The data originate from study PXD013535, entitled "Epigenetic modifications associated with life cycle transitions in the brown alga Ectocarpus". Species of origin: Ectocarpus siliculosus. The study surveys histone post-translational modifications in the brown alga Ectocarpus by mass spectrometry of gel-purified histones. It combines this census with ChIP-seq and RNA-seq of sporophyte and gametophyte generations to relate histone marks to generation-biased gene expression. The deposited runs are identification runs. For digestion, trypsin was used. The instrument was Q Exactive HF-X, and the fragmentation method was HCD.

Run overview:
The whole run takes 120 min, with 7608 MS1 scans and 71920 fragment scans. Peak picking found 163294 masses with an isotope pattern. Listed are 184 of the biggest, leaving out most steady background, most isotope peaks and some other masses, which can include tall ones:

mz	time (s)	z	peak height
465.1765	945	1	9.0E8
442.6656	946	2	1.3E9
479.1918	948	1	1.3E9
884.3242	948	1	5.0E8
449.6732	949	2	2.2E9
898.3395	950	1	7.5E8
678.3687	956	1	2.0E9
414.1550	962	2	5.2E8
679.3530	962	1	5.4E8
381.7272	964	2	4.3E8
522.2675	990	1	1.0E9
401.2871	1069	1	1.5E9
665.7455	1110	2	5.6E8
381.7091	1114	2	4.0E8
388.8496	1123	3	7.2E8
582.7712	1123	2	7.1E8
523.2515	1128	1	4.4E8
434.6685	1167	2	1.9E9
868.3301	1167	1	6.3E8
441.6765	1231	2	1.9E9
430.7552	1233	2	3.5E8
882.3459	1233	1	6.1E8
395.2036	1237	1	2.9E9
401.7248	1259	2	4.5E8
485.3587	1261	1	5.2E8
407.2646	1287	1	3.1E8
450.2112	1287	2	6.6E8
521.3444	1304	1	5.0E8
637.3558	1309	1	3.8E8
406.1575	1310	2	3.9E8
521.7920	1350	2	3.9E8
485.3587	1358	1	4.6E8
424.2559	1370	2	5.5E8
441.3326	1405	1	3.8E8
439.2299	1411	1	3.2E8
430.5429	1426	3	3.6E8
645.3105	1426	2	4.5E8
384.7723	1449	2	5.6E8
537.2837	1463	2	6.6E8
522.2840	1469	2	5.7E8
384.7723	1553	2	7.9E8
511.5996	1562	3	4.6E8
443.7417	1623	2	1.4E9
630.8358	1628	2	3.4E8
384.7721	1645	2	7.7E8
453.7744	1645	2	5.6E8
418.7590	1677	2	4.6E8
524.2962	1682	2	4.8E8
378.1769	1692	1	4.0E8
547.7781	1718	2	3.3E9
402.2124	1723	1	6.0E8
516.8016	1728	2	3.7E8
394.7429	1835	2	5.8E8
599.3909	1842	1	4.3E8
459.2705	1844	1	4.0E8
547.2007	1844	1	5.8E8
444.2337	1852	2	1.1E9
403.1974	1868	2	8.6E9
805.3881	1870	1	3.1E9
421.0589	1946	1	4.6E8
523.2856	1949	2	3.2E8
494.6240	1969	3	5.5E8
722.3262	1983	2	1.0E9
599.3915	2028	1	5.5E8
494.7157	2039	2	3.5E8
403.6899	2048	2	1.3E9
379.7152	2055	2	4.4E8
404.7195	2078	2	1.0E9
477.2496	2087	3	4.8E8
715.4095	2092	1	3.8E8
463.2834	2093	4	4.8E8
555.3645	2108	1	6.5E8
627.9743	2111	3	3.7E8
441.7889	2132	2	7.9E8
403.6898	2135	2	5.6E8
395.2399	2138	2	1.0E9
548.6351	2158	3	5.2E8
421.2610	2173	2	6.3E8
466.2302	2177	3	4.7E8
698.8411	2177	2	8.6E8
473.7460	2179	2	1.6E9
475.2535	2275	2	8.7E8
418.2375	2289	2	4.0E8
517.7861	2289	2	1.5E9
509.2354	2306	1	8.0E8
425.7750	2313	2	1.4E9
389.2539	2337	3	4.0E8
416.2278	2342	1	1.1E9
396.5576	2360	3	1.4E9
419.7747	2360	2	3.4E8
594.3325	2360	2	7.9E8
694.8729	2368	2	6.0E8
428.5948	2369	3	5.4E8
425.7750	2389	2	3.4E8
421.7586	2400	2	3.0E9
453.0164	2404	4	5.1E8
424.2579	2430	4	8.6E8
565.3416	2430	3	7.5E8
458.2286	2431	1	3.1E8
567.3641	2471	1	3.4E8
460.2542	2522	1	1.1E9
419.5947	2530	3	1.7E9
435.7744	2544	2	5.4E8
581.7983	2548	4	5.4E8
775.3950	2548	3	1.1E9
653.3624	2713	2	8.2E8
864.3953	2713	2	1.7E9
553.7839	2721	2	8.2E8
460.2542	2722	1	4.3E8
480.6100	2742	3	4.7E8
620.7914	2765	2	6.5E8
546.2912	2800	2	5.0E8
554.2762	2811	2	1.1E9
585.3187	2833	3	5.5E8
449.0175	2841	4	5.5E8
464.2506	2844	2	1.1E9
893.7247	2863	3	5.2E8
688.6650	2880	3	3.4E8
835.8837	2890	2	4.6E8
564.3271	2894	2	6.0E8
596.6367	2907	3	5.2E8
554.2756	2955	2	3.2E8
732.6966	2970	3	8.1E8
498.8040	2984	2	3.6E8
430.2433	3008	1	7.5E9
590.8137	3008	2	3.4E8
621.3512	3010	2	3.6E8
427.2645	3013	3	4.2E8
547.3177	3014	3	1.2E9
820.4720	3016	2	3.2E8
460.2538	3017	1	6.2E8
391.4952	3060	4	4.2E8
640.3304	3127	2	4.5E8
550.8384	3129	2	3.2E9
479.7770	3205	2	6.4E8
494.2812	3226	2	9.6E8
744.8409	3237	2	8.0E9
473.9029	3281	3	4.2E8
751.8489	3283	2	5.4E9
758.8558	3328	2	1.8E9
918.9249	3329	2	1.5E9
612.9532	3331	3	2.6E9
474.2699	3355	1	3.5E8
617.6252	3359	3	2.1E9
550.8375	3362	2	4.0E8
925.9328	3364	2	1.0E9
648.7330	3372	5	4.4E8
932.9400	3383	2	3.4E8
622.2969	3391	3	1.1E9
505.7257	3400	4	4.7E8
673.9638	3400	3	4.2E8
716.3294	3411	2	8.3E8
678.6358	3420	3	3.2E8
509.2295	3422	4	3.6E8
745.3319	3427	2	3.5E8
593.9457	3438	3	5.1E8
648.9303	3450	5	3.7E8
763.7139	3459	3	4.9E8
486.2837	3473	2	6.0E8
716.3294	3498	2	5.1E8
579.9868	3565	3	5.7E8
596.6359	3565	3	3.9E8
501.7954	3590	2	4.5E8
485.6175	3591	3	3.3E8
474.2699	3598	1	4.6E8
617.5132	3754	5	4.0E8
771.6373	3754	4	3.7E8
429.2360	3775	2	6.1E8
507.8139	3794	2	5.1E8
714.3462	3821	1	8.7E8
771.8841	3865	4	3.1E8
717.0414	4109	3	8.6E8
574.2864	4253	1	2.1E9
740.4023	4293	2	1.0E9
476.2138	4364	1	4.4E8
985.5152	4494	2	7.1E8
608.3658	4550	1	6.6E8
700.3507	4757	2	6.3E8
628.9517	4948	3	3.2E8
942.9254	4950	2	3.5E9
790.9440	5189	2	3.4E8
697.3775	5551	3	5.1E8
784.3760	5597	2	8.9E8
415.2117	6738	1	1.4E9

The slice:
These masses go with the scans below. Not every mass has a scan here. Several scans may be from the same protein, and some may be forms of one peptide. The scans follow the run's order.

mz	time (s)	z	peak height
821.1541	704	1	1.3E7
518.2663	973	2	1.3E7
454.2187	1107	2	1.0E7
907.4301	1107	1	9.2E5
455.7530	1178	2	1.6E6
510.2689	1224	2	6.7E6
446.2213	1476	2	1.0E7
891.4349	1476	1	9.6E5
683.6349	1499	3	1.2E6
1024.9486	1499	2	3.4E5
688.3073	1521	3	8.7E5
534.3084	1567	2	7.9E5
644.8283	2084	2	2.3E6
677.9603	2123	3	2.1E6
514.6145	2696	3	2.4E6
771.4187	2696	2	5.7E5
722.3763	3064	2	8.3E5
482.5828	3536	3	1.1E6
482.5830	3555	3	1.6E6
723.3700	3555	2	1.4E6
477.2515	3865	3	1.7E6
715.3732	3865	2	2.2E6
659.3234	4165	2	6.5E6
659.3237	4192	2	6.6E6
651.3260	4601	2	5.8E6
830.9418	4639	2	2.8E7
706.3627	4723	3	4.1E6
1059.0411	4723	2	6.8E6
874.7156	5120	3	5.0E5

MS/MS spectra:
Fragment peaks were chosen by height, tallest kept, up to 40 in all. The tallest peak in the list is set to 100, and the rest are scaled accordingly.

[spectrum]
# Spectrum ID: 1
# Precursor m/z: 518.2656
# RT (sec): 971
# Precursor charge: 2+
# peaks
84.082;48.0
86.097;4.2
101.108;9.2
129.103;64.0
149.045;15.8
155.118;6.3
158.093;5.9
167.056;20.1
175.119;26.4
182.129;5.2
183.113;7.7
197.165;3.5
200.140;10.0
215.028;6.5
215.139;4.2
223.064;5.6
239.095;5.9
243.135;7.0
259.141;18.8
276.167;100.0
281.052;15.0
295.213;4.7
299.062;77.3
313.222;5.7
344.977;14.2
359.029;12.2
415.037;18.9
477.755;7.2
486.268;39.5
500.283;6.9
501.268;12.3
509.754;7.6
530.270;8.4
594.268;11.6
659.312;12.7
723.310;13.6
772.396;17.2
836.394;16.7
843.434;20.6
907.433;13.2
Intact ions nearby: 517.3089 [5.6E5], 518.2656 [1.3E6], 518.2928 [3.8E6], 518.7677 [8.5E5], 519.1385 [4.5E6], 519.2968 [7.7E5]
Rank 1: KAIESM(ox)NAR - high
Marked peaks:
Imm-K-NH3	84.08
Imm-L/I	86.10
a1+	101.11
y1-NH3+	158.09
y1+	175.12
b2-H2O+	182.13
b2-NH3+	183.11
b2+	200.14
b3-H2O+	295.21
b3+	313.22
prec-CH4SO++	486.27
prec-NH3++	509.75
y5-CH4SO+	530.27
y5+	594.27
b6-NH3+	659.31
y6+	723.31
y7-CH4SO+	772.40
y7+	836.39
y8-CH4SO+	843.43
y8+	907.43

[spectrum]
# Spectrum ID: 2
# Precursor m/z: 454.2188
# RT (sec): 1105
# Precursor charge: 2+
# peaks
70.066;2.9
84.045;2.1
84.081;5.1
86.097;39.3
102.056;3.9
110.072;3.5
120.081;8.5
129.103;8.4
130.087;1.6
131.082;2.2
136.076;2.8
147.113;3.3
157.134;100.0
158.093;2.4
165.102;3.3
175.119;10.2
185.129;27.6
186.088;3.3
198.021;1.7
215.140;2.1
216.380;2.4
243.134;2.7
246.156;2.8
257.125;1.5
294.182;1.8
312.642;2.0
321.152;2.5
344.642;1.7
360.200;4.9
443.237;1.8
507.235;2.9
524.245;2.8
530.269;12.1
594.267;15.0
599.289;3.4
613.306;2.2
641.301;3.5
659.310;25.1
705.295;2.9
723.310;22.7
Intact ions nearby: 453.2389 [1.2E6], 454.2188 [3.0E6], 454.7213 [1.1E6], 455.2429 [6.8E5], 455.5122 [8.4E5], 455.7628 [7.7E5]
Relative to scan 1, this peptide measures about 128.09 Da lighter. Recurring here: that scan's y1+, y5+ and y6+. Shifted by that mass: that scan's b3+ to 185.13 (b2+ here).
Rank 1: AIESM(ox)NAR - high
Marked peaks:
Imm-E-H2O	84.05
Imm-L/I	86.10
Imm-E	102.06
a2+	157.13
y1-NH3+	158.09
y1+	175.12
b2+	185.13
internal NA	186.09
internal IE-CO	215.14
internal IE	243.13
y2+	246.16
y3+	360.20
y4-CH4SO+	443.24
y4+	507.24
y5-CH4SO+	530.27
y5+	594.27
y6-CH4SO+	659.31
y6-H2O+	705.30
y6+	723.31

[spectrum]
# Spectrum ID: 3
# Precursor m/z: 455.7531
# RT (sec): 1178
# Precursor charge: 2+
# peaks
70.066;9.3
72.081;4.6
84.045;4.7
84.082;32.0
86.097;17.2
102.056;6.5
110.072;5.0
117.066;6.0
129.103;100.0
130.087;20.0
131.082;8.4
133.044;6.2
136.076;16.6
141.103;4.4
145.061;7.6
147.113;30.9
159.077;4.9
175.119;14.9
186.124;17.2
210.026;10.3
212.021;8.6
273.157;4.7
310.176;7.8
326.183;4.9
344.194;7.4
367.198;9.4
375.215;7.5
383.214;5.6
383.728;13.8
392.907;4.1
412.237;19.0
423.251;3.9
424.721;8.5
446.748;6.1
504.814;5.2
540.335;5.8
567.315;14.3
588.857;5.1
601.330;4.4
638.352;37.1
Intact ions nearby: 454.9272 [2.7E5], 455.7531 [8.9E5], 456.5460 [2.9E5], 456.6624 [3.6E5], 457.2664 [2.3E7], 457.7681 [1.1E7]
Rank 1: SGKASLGYK - high
Marked peaks:
Imm-K-NH3	84.08
Imm-L/I	86.10
a2+	117.07
y1-H2O+	129.10
y1-NH3+	130.09
internal AS-CO	131.08
Imm-Y	136.08
b2+	145.06
y1+	147.11
internal AS	159.08
internal GK	186.12
b3+	273.16
y2+	310.18
b4-H2O+	326.18
b4+	344.19
y3+	367.20
y7-NH3++	375.22
y7++	383.73
y8++	412.24
prec-H2O++	446.75
y5+	567.32
b7+	601.33
y6+	638.35

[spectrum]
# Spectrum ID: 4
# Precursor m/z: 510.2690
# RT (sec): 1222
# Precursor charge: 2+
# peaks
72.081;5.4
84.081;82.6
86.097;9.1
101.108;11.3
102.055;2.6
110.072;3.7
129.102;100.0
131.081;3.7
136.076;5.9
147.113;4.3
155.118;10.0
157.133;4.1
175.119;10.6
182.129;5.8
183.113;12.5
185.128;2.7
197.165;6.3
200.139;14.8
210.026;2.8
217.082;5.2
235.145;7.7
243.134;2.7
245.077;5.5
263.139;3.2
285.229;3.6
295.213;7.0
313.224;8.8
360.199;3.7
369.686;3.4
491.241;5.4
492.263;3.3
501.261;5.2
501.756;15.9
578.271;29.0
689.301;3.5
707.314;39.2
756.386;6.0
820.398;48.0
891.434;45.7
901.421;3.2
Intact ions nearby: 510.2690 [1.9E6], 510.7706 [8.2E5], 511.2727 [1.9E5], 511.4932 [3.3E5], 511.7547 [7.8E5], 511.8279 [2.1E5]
Relative to scan 1, this peptide measures about 15.99 Da lighter. Recurring here: that scan's b2+, b3+ and y1+. Moved by the same mass: that scan's y5+ to 578.27, y6+ to 707.31, y7+ to 820.40, y8+ to 891.43.
Rank 1: KAIESMNAR - high
Marked peaks:
Imm-K-NH3	84.08
Imm-L/I	86.10
a1+	101.11
Imm-E	102.06
internal AI-CO	157.13
y1+	175.12
b2-H2O+	182.13
b2-NH3+	183.11
internal AI	185.13
b2+	200.14
internal ES	217.08
internal IE	243.13
a3+	285.23
b3-H2O+	295.21
b3+	313.22
y3+	360.20
y4+	491.24
prec-H2O++	501.26
prec-NH3++	501.76
y5+	578.27
y6-H2O+	689.30
y6+	707.31
y7+	820.40
y8+	891.43

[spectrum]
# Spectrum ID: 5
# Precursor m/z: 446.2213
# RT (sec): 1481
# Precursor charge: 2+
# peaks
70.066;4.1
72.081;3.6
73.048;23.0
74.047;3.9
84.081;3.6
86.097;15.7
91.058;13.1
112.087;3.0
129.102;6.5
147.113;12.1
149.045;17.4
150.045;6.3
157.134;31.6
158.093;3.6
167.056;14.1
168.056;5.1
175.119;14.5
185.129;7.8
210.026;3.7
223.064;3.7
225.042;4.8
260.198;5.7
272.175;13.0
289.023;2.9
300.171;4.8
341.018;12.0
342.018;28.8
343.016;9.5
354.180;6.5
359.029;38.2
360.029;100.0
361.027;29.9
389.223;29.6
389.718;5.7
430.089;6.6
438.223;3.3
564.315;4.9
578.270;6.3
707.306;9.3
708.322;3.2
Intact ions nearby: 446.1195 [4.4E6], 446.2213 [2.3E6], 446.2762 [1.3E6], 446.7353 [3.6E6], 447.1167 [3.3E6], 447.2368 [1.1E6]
Against scan 2, this peptide measures about 16.00 Da lighter. The peaks in common include that scan's b2+ and y1+. Moved by the same mass: scan 2's y5+ to 578.27, y6+ to 707.31.
Rank 1: AIESMNAR - fairly high
Marked peaks:
Imm-L/I	86.10
Imm-R-NH3	112.09
a2+	157.13
y1-NH3+	158.09
y1+	175.12
b2+	185.13
y5+	578.27
y6+	707.31

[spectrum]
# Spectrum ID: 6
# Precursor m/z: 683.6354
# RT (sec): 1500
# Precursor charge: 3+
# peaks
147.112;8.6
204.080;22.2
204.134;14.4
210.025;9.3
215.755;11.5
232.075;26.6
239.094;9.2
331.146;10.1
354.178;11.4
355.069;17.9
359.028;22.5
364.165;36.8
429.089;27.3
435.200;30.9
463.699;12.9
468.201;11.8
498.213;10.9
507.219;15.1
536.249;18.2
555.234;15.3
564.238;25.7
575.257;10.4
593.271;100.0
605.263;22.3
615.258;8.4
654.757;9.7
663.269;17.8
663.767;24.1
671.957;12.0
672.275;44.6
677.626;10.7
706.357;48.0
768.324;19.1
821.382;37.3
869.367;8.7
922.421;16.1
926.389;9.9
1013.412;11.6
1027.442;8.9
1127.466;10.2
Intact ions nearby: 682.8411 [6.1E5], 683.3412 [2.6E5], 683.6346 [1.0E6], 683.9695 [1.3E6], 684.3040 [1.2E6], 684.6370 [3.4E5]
Rank 1: C(cam)AVHHYTGSNTDLGTAC(cam)GK - high
Marked peaks:
y1+	147.11
a2+	204.08
y2+	204.13
b2+	232.08
b3+	331.15
y3+	364.17
y4+	435.20
b8++	463.70
b4+	468.20
b9-H2O++	498.21
b9++	507.22
y5+	536.25
b10-H2O++	555.23
b10++	564.24
y6-H2O+	575.26
y6+	593.27
b5+	605.26
b12-H2O++	663.27
b12-NH3++	663.77
b12++	672.28
prec-H2O+++	677.63
y7+	706.36
b6+	768.32
y8+	821.38
b7+	869.37
y9+	922.42
b8+	926.39
b10+	1127.47

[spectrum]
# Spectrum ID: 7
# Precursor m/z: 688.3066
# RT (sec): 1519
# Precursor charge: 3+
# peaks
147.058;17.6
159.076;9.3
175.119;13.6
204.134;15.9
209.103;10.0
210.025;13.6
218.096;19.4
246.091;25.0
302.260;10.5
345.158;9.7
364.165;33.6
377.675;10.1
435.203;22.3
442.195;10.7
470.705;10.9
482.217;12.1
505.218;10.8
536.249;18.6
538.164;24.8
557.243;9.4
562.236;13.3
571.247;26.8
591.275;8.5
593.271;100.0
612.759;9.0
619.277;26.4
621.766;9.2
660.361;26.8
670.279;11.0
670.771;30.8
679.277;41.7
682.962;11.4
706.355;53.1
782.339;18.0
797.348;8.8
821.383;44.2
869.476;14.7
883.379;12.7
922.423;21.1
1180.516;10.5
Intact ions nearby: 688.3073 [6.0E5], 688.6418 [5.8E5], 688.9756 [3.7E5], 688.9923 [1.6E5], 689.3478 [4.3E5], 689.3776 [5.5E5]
Relative to scan 6, the neutral mass is about 14.01 Da heavier. Shared peaks include scan 6's y2+, y3+, y4+, y5+, y6+, y7+, y8+ and y9+. Moved by the same mass: scan 6's b2+ to 246.09, b3+ to 345.16, b4+ to 482.22, b5+ to 619.28, b6+ to 782.34.
Rank 1: C(pam)AVHHYTGSNTDLGTAC(cam)GK - medium
Marked peaks:
a1+	147.06
internal TG	159.08
y2+	204.13
a2+	218.10
b2+	246.09
b3+	345.16
y3+	364.17
y4+	435.20
b7++	442.20
b8++	470.71
b4+	482.22
b9-H2O++	505.22
y5+	536.25
b10-H2O++	562.24
b10++	571.25
y6+	593.27
b11-H2O++	612.76
b5+	619.28
b11++	621.77
b12-H2O++	670.28
b12-NH3++	670.77
b12++	679.28
y7+	706.36
b6+	782.34
y8+	821.38
b7+	883.38
y9+	922.42
y12+	1180.52

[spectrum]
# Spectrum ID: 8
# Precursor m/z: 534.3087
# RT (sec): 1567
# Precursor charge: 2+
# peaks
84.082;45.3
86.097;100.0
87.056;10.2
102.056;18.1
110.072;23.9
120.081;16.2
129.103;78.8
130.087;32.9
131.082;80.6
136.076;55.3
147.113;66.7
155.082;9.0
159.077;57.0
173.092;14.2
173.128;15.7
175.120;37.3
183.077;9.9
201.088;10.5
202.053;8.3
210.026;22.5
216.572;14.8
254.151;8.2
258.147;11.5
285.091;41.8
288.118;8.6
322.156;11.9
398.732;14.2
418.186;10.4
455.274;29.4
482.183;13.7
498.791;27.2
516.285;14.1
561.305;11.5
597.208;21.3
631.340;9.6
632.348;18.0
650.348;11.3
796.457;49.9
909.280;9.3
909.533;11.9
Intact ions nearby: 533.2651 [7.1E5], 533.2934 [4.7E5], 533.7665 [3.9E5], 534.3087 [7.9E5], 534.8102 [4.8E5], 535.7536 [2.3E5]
Rank 1: ASLGYKSTIK - fairly high
Marked peaks:
Imm-K-NH3	84.08
Imm-L/I	86.10
y1-H2O+	129.10
y1-NH3+	130.09
a2+	131.08
Imm-Y	136.08
y1+	147.11
b2+	159.08
b3-H2O+	254.15
internal SLG	258.15
y7++	398.73
y8++	455.27
y9++	498.79
y7+	796.46
y8+	909.53

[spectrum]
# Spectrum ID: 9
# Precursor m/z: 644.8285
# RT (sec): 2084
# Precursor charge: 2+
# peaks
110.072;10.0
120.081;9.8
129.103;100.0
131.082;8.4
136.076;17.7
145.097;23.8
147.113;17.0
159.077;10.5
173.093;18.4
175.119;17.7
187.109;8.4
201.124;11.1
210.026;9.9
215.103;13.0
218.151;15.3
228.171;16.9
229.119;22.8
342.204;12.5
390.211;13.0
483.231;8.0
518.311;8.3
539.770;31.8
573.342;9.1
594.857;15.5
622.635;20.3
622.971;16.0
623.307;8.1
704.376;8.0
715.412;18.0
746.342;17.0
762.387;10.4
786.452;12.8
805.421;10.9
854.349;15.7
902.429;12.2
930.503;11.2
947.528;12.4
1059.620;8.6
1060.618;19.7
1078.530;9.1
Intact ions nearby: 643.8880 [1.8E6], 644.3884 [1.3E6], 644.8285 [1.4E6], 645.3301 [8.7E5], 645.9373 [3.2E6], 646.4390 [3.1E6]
Rank 1: VDGSGSAAAAAAAAAK - fairly high
Marked peaks:
y1-H2O+	129.10
y1+	147.11
a2+	187.11
y2-NH3+	201.12
b2+	215.10
y2+	218.15
y7+	573.34
y9+	715.41
y10+	786.45
y12+	930.50

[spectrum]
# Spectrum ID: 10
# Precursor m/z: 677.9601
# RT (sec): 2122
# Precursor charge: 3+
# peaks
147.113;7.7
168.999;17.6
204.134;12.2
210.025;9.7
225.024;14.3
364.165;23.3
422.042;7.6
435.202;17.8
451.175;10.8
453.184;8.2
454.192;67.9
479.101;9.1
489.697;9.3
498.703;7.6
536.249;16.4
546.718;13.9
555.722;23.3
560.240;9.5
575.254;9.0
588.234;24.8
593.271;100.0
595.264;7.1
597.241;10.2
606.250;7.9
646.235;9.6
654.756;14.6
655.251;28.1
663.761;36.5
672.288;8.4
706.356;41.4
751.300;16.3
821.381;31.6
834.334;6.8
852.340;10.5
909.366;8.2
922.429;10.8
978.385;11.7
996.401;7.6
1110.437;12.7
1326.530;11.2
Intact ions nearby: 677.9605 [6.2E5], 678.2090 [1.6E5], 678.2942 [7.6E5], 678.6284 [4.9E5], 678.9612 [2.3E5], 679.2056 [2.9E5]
Compared with scan 6, the neutral mass is about 17.03 Da lighter. Shared peaks include scan 6's y2+, y3+, y4+, y5+, y6+, y7+, y8+ and y9+. Moved by the same mass: scan 6's b4+ to 451.18, b5+ to 588.23, b6+ to 751.30, b7+ to 852.34, b8+ to 909.37.
Rank 1: C(pyrocam)AVHHYTGSNTDLGTAC(cam)GK - medium
Marked peaks:
y1+	147.11
y2+	204.13
y3+	364.17
y4+	435.20
b4+	451.18
b9-H2O++	489.70
b9++	498.70
y5+	536.25
b10-H2O++	546.72
b10++	555.72
a5+	560.24
b5+	588.23
y6+	593.27
b11-H2O++	597.24
b11++	606.25
b12-H2O++	654.76
b12-NH3++	655.25
b12++	663.76
prec-NH3+++	672.29
y7+	706.36
b6+	751.30
y8+	821.38
b7-H2O+	834.33
b7+	852.34
b8+	909.37
y9+	922.43
b9-H2O+	978.39
b9+	996.40
b10+	1110.44

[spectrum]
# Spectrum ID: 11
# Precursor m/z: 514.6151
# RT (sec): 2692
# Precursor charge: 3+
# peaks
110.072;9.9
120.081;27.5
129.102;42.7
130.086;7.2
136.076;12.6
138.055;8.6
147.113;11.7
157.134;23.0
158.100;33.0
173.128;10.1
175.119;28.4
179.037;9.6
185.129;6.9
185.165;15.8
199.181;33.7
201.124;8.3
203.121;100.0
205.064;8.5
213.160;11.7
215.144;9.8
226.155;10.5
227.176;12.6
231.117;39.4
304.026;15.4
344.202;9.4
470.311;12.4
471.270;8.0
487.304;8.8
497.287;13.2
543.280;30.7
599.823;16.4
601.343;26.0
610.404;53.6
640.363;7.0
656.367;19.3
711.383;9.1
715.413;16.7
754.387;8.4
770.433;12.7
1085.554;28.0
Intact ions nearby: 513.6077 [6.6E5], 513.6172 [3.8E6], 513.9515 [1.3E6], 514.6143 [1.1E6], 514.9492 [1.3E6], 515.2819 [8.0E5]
Rank 1: MVLISNNC(cam)PPLRK - high
Marked peaks:
y1-H2O+	129.10
y1-NH3+	130.09
y1+	147.11
internal IS-CO	173.13
internal VL-CO	185.17
internal LI-CO	199.18
internal IS	201.12
a2+	203.12
internal VL	213.16
internal LI	227.18
b2+	231.12
b3+	344.20
y9++	543.28
y10++	599.82
y5+	610.40
y11++	656.37
b7-H2O+	754.39
y6+	770.43
y9+	1085.55

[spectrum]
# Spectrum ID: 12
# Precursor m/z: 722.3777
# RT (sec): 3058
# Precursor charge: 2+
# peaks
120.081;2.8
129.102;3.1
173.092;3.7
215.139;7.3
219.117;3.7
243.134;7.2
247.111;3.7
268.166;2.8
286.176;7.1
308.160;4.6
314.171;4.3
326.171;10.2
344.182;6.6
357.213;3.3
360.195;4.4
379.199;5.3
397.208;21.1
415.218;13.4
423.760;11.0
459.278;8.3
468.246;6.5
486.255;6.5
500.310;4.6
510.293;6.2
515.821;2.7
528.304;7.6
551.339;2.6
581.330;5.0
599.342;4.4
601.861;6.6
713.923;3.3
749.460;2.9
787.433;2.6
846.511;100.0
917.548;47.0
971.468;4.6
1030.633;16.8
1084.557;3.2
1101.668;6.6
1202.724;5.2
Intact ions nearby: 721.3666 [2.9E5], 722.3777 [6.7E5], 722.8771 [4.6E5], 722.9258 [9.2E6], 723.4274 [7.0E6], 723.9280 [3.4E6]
Rank 1: none found

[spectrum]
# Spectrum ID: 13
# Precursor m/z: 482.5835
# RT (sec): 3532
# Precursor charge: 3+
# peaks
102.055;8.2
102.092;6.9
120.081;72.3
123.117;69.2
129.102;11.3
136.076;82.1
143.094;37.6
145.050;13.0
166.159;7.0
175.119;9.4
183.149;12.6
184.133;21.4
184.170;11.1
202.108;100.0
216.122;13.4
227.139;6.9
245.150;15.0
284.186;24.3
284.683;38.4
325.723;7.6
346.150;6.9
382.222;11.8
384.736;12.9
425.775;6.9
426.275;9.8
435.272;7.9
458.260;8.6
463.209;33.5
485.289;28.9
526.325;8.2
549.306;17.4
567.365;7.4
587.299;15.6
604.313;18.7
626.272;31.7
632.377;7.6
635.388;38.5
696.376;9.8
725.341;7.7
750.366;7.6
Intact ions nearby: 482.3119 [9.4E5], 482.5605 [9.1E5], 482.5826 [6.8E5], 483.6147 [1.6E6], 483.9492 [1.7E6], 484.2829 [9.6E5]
Rank 1: KSEIEYFAM(ox)LAK - fairly high
Marked peaks:
Imm-E	102.06
Imm-F	120.08
y1-H2O+	129.10
Imm-Y	136.08
b4+	458.26
y5+	549.31
b5+	587.30
y6-CH4SO+	632.38
y6+	696.38
b6+	750.37

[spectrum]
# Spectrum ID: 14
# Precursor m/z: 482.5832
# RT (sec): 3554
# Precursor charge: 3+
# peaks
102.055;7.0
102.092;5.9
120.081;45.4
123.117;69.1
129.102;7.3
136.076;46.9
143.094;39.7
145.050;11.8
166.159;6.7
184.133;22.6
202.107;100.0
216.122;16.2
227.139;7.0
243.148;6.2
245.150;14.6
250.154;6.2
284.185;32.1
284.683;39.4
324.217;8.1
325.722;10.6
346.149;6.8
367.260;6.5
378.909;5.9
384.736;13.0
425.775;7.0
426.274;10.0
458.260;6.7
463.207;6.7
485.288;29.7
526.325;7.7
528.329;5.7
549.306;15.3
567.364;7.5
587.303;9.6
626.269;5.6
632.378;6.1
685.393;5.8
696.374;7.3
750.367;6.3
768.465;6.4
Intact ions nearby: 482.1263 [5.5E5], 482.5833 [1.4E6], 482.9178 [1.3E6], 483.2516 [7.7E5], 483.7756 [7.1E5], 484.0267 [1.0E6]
Same precursor as scan 13 and at about the same time. Recurring here: scan 13's b4+, b5+, b6+, y5+ and y6+.
Rank 1: KSEIEYFAM(ox)LAK - fairly high
Marked peaks:
Imm-E	102.06
Imm-F	120.08
y1-H2O+	129.10
Imm-Y	136.08
b4+	458.26
y5+	549.31
b5+	587.30
y6-CH4SO+	632.38
y6+	696.37
b6+	750.37

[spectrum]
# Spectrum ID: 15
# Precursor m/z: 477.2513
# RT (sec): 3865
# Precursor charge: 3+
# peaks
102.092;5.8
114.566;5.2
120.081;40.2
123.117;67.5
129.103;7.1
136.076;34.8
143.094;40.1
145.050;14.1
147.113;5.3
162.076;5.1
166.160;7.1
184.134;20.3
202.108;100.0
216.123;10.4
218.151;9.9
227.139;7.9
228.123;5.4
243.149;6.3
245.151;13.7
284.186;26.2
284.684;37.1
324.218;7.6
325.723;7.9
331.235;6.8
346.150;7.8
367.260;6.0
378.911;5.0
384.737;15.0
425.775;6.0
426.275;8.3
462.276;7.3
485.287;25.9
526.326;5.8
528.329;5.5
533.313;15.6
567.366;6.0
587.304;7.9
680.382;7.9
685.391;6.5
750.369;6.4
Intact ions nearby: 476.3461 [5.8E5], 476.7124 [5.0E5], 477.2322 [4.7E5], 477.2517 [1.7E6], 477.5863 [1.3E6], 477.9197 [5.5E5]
Against scan 14, the neutral mass is about 16.00 Da lighter. The peaks in common include scan 14's b5+ and b6+. Moved by the same mass: scan 14's y5+ to 533.31, y6+ to 680.38.
Rank 1: KSEIEYFAMLAK - high
Marked peaks:
Imm-F	120.08
y1-H2O+	129.10
Imm-Y	136.08
y1+	147.11
y2+	218.15
y3+	331.24
y4+	462.28
y5+	533.31
b5+	587.30
y6+	680.38
b6+	750.37

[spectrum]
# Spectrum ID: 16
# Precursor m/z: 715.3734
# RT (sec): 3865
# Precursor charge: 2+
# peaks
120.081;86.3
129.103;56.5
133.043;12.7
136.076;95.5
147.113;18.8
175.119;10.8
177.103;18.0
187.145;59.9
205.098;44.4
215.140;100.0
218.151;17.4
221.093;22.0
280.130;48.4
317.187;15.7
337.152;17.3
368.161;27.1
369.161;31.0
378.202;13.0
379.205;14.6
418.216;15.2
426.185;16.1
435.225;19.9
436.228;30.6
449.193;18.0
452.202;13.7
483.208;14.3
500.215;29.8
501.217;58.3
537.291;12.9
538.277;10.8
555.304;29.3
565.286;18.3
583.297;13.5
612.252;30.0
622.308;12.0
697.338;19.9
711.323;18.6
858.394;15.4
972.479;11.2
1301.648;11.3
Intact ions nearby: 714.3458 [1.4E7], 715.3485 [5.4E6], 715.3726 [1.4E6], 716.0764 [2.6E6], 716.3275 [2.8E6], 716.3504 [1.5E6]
Rank 1: KSEIEYFAMLAK - fairly high
Marked peaks:
Imm-F	120.08
y1-H2O+	129.10
Imm-Y	136.08
y1+	147.11
y2+	218.15
a3+	317.19
y8+	972.48
y11+	1301.65

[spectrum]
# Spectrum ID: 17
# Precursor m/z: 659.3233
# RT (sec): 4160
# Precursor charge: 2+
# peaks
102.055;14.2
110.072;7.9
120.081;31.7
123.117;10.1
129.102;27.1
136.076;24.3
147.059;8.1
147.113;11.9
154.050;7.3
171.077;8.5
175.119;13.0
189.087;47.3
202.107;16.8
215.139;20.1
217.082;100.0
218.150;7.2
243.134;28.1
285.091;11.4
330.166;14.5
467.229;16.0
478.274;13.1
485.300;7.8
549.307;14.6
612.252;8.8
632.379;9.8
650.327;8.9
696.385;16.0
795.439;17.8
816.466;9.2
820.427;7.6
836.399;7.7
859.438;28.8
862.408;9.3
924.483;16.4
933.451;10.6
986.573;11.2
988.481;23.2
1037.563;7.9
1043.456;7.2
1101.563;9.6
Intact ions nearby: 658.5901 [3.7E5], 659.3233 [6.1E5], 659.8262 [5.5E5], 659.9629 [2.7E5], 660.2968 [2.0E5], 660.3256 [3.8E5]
Rank 1: SEIEYFAM(ox)LAK - high
Marked peaks:
Imm-E	102.06
Imm-F	120.08
y1-H2O+	129.10
Imm-Y	136.08
y1+	147.11
a2+	189.09
internal EI-CO	215.14
b2+	217.08
y2+	218.15
internal EI	243.13
b3+	330.17
y4+	478.27
y5+	549.31
y6-CH4SO+	632.38
y7-CH4SO+	795.44
y7+	859.44
y8-CH4SO+	924.48
y8+	988.48
y9-CH4SO+	1037.56
y9+	1101.56

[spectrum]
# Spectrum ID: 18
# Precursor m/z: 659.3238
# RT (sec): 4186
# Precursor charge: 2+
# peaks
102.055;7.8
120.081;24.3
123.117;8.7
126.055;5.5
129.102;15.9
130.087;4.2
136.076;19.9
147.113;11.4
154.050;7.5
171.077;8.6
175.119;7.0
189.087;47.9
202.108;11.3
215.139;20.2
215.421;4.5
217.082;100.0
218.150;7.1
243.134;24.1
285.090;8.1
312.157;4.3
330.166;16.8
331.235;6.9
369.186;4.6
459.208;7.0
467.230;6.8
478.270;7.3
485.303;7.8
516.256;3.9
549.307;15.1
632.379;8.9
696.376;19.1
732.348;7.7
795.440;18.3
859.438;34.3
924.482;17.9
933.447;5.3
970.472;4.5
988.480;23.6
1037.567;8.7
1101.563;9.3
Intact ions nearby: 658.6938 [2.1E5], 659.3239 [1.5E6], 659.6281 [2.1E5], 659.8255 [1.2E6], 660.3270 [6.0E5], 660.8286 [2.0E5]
The same precursor as scan 17 and at about the same time. Shared peaks include that scan's b3+, y1+, y2+, y4+, y5+, y7+, y8+ and y9+.
Rank 1: SEIEYFAM(ox)LAK - high
Marked peaks:
Imm-E	102.06
Imm-F	120.08
y1-H2O+	129.10
y1-NH3+	130.09
Imm-Y	136.08
y1+	147.11
a2+	189.09
internal EI-CO	215.14
b2+	217.08
y2+	218.15
internal EI	243.13
b3-H2O+	312.16
b3+	330.17
y3+	331.24
b4+	459.21
y4+	478.27
y5+	549.31
y6-CH4SO+	632.38
y6+	696.38
y7-CH4SO+	795.44
y7+	859.44
y8-CH4SO+	924.48
y8-H2O+	970.47
y8+	988.48
y9-CH4SO+	1037.57
y9+	1101.56

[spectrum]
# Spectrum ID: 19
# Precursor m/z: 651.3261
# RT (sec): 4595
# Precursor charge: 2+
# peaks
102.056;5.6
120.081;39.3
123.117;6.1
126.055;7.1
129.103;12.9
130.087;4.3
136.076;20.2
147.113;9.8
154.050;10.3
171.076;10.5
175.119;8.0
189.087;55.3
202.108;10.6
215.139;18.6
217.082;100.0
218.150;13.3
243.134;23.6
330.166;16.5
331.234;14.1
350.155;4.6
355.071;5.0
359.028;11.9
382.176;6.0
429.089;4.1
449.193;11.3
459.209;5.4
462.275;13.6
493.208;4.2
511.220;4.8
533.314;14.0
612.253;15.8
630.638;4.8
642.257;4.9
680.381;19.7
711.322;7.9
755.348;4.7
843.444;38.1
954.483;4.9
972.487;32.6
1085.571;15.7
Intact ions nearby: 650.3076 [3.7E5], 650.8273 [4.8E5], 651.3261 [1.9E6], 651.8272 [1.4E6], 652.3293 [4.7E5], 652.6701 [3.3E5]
Compared with scan 17, this peptide measures about 15.99 Da lighter. Recurring here: that scan's b2+, b3+, y1+ and y2+. Moved by the same mass: scan 17's y4+ to 462.28, y5+ to 533.31, y7+ to 843.44, y8+ to 972.49, y9+ to 1085.57.
Rank 1: SEIEYFAMLAK - high
Marked peaks:
Imm-E	102.06
Imm-F	120.08
y1-H2O+	129.10
y1-NH3+	130.09
Imm-Y	136.08
y1+	147.11
a2+	189.09
internal EI-CO	215.14
b2+	217.08
y2+	218.15
internal EI	243.13
b3+	330.17
y3+	331.23
internal FAM	350.16
internal YFA	382.18
b4+	459.21
y4+	462.28
internal EYFA	511.22
y5+	533.31
y6+	680.38
y7+	843.44
y8-H2O+	954.48
y8+	972.49
y9+	1085.57

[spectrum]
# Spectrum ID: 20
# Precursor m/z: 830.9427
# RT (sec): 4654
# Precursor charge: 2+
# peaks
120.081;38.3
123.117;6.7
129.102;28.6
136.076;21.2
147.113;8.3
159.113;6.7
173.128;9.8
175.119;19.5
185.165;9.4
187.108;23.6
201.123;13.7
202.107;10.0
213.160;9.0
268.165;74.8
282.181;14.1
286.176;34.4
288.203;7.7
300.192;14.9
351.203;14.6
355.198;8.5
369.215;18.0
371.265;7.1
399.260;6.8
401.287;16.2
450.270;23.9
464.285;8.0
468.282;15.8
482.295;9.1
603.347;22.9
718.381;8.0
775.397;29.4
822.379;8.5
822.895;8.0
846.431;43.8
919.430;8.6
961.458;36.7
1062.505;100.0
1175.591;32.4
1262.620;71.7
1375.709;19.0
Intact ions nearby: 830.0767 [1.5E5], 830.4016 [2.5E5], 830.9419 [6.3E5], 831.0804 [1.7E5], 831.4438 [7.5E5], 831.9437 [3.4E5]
Rank 1: VSVLSITDAGDSDILR - high
Marked peaks:
a2+	159.11
internal LS-CO	173.13
y1+	175.12
internal VL-CO	185.17
b2+	187.11
internal LS	201.12
internal VL	213.16
b3-H2O+	268.17
internal SVL-H2O	282.18
b3+	286.18
y2+	288.20
internal SVL	300.19
a4+	371.27
b4+	399.26
y3+	401.29
b5-H2O+	468.28
y5+	603.35
y7+	775.40
y8+	846.43
y9+	961.46
y10+	1062.51
y11+	1175.59
y12+	1262.62
y13+	1375.71

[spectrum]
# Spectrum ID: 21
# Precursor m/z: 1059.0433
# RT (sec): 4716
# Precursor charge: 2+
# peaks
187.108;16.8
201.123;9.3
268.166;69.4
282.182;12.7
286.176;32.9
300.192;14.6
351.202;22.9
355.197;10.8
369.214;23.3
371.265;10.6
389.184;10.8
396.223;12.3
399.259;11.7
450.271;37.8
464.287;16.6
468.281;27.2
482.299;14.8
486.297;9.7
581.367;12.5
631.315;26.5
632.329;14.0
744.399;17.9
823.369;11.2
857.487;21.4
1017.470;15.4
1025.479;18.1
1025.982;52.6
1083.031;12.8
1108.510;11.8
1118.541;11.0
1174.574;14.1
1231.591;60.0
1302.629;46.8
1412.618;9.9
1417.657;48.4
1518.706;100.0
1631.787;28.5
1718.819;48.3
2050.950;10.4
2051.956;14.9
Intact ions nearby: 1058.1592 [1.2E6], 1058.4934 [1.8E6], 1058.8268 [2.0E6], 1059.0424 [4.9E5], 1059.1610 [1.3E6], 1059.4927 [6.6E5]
Against scan 20, this peptide measures about 456.20 Da heavier. Recurring here: that scan's b2+, b3+ and b4+. Shifted by that mass: scan 20's y1+ to 631.32 (y6+ here), y2+ to 744.40 (y7+ here), y3+ to 857.49 (y8+ here), y7+ to 1231.59 (y12+ here), y8+ to 1302.63 (y13+ here).
Rank 1: VSVLSITDAGDSDILRQGAEA - high
Marked peaks:
b2+	187.11
internal LS	201.12
b3-H2O+	268.17
internal SVL-H2O	282.18
b3+	286.18
internal SVL	300.19
a4+	371.27
b4+	399.26
b5-H2O+	468.28
b5+	486.30
b6-H2O+	581.37
y6+	631.32
y7+	744.40
y8+	857.49
y11+	1174.57
y12+	1231.59
y13+	1302.63
y14+	1417.66
y15+	1518.71
y16+	1631.79
y17+	1718.82

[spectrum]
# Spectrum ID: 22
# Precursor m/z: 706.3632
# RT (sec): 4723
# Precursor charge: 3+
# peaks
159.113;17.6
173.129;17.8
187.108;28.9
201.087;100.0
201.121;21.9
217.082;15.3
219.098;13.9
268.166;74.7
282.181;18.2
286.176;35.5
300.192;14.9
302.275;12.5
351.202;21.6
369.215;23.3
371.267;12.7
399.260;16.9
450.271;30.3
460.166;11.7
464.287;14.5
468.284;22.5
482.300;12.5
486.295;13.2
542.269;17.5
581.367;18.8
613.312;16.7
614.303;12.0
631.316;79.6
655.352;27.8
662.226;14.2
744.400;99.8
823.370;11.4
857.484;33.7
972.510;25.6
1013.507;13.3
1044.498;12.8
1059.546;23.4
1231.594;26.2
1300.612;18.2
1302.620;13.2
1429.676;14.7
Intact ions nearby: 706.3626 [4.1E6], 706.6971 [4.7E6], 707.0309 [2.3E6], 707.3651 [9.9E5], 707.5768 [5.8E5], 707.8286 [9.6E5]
The same neutral mass as scan 21, at another charge and at about the same time. The peaks in common include that scan's b3+, b4+, b5+, y6+, y7+, y8+, y12+ and y13+.
Rank 1: VSVLSITDAGDSDILRQGAEA - high
Marked peaks:
a2+	159.11
b2+	187.11
y2-H2O+	201.09
internal TD	217.08
y2+	219.10
b3-H2O+	268.17
internal SVL-H2O	282.18
b3+	286.18
internal SVL	300.19
a4+	371.27
b4+	399.26
b5-H2O+	468.28
b5+	486.30
b6-H2O+	581.37
y6-H2O+	613.31
y6+	631.32
y7+	744.40
y8+	857.48
y9+	972.51
y10+	1059.55
y12+	1231.59
y13+	1302.62

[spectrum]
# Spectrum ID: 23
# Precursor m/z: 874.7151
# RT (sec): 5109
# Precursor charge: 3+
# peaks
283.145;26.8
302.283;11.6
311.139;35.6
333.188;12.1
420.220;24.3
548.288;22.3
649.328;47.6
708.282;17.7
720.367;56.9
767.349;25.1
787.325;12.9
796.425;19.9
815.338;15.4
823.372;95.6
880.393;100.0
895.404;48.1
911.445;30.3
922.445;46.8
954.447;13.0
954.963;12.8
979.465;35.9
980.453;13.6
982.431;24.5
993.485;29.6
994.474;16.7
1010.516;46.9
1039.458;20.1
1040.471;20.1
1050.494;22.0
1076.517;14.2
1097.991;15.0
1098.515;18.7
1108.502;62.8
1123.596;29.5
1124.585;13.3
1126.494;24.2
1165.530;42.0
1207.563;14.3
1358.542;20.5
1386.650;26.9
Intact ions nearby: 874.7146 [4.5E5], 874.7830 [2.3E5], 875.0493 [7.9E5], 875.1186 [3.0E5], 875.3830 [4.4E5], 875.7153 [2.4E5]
Rank 1: no peptide assigned
Seems to contain ions of: YFIYKIENDAEIIVDTFGDKTK [z=3] - b2+ 311.14, y7+ 796.43, y8+ 911.45, y9+ 1010.52, y10+ 1123.60, b11+ 1386.65

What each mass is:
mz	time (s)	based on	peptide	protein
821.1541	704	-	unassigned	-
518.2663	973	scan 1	KAIESM(ox)NAR	Ribosomal protein rpl30 (D8LN84)
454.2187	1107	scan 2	AIESM(ox)NAR	Ribosomal protein rpl30 (D8LN84)
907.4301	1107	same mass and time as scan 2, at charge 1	AIESM(ox)NAR	Ribosomal protein rpl30 (D8LN84)
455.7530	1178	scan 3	SGKASLGYK	Ribosomal protein rpl30 (D8LN84)
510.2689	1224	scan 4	KAIESMNAR	Ribosomal protein rpl30 (D8LN84)
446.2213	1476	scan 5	AIESMNAR	Ribosomal protein rpl30 (D8LN84)
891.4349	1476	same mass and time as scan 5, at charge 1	AIESMNAR	Ribosomal protein rpl30 (D8LN84)
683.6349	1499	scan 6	C(cam)AVHHYTGSNTDLGTAC(cam)GK	Ribosomal protein rpl30 (D8LN84)
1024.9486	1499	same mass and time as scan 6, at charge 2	C(cam)AVHHYTGSNTDLGTAC(cam)GK	Ribosomal protein rpl30 (D8LN84)
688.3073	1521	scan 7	C(pam)AVHHYTGSNTDLGTAC(cam)GK (uncertain)	Ribosomal protein rpl30 (D8LN84), if the peptide is right
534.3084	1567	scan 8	ASLGYKSTIK	Ribosomal protein rpl30 (D8LN84)
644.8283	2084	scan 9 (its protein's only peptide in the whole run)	VDGSGSAAAAAAAAAK	Uncharacterized protein (D7G171) (rests on one peptide)
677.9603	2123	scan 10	C(pyrocam)AVHHYTGSNTDLGTAC(cam)GK (uncertain)	Ribosomal protein rpl30 (D8LN84), if the peptide is right
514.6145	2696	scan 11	MVLISNNC(cam)PPLRK	Ribosomal protein rpl30 (D8LN84)
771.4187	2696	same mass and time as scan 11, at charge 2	MVLISNNC(cam)PPLRK	Ribosomal protein rpl30 (D8LN84)
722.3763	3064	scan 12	unassigned	-
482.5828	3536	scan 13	KSEIEYFAM(ox)LAK	Ribosomal protein rpl30 (D8LN84)
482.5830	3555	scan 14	KSEIEYFAM(ox)LAK	Ribosomal protein rpl30 (D8LN84)
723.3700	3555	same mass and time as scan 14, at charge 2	KSEIEYFAM(ox)LAK	Ribosomal protein rpl30 (D8LN84)
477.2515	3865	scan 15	KSEIEYFAMLAK	Ribosomal protein rpl30 (D8LN84)
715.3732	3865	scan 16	KSEIEYFAMLAK	Ribosomal protein rpl30 (D8LN84)
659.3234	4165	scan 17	SEIEYFAM(ox)LAK	Ribosomal protein rpl30 (D8LN84)
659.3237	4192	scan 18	SEIEYFAM(ox)LAK	Ribosomal protein rpl30 (D8LN84)
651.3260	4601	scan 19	SEIEYFAMLAK	Ribosomal protein rpl30 (D8LN84)
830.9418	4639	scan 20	VSVLSITDAGDSDILR	Ribosomal protein rpl30 (D8LN84)
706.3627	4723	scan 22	VSVLSITDAGDSDILRQGAEA	Ribosomal protein rpl30 (D8LN84)
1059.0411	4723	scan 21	VSVLSITDAGDSDILRQGAEA	Ribosomal protein rpl30 (D8LN84)
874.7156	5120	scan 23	unassigned	-

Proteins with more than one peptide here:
- Scans 1, 2, 3, 4, 5, 6, 8, 11, 13, 14, 15, 16, 17, 18, 19, 20, 21 and 22: 10 peptides of Ribosomal protein rpl30 (Esi_0043_0146, D8LN84). These scans cover residues 9-17, 24-36, 45-87 and 91-111 of its 111 residues. Scans 7 and 10 may belong here too.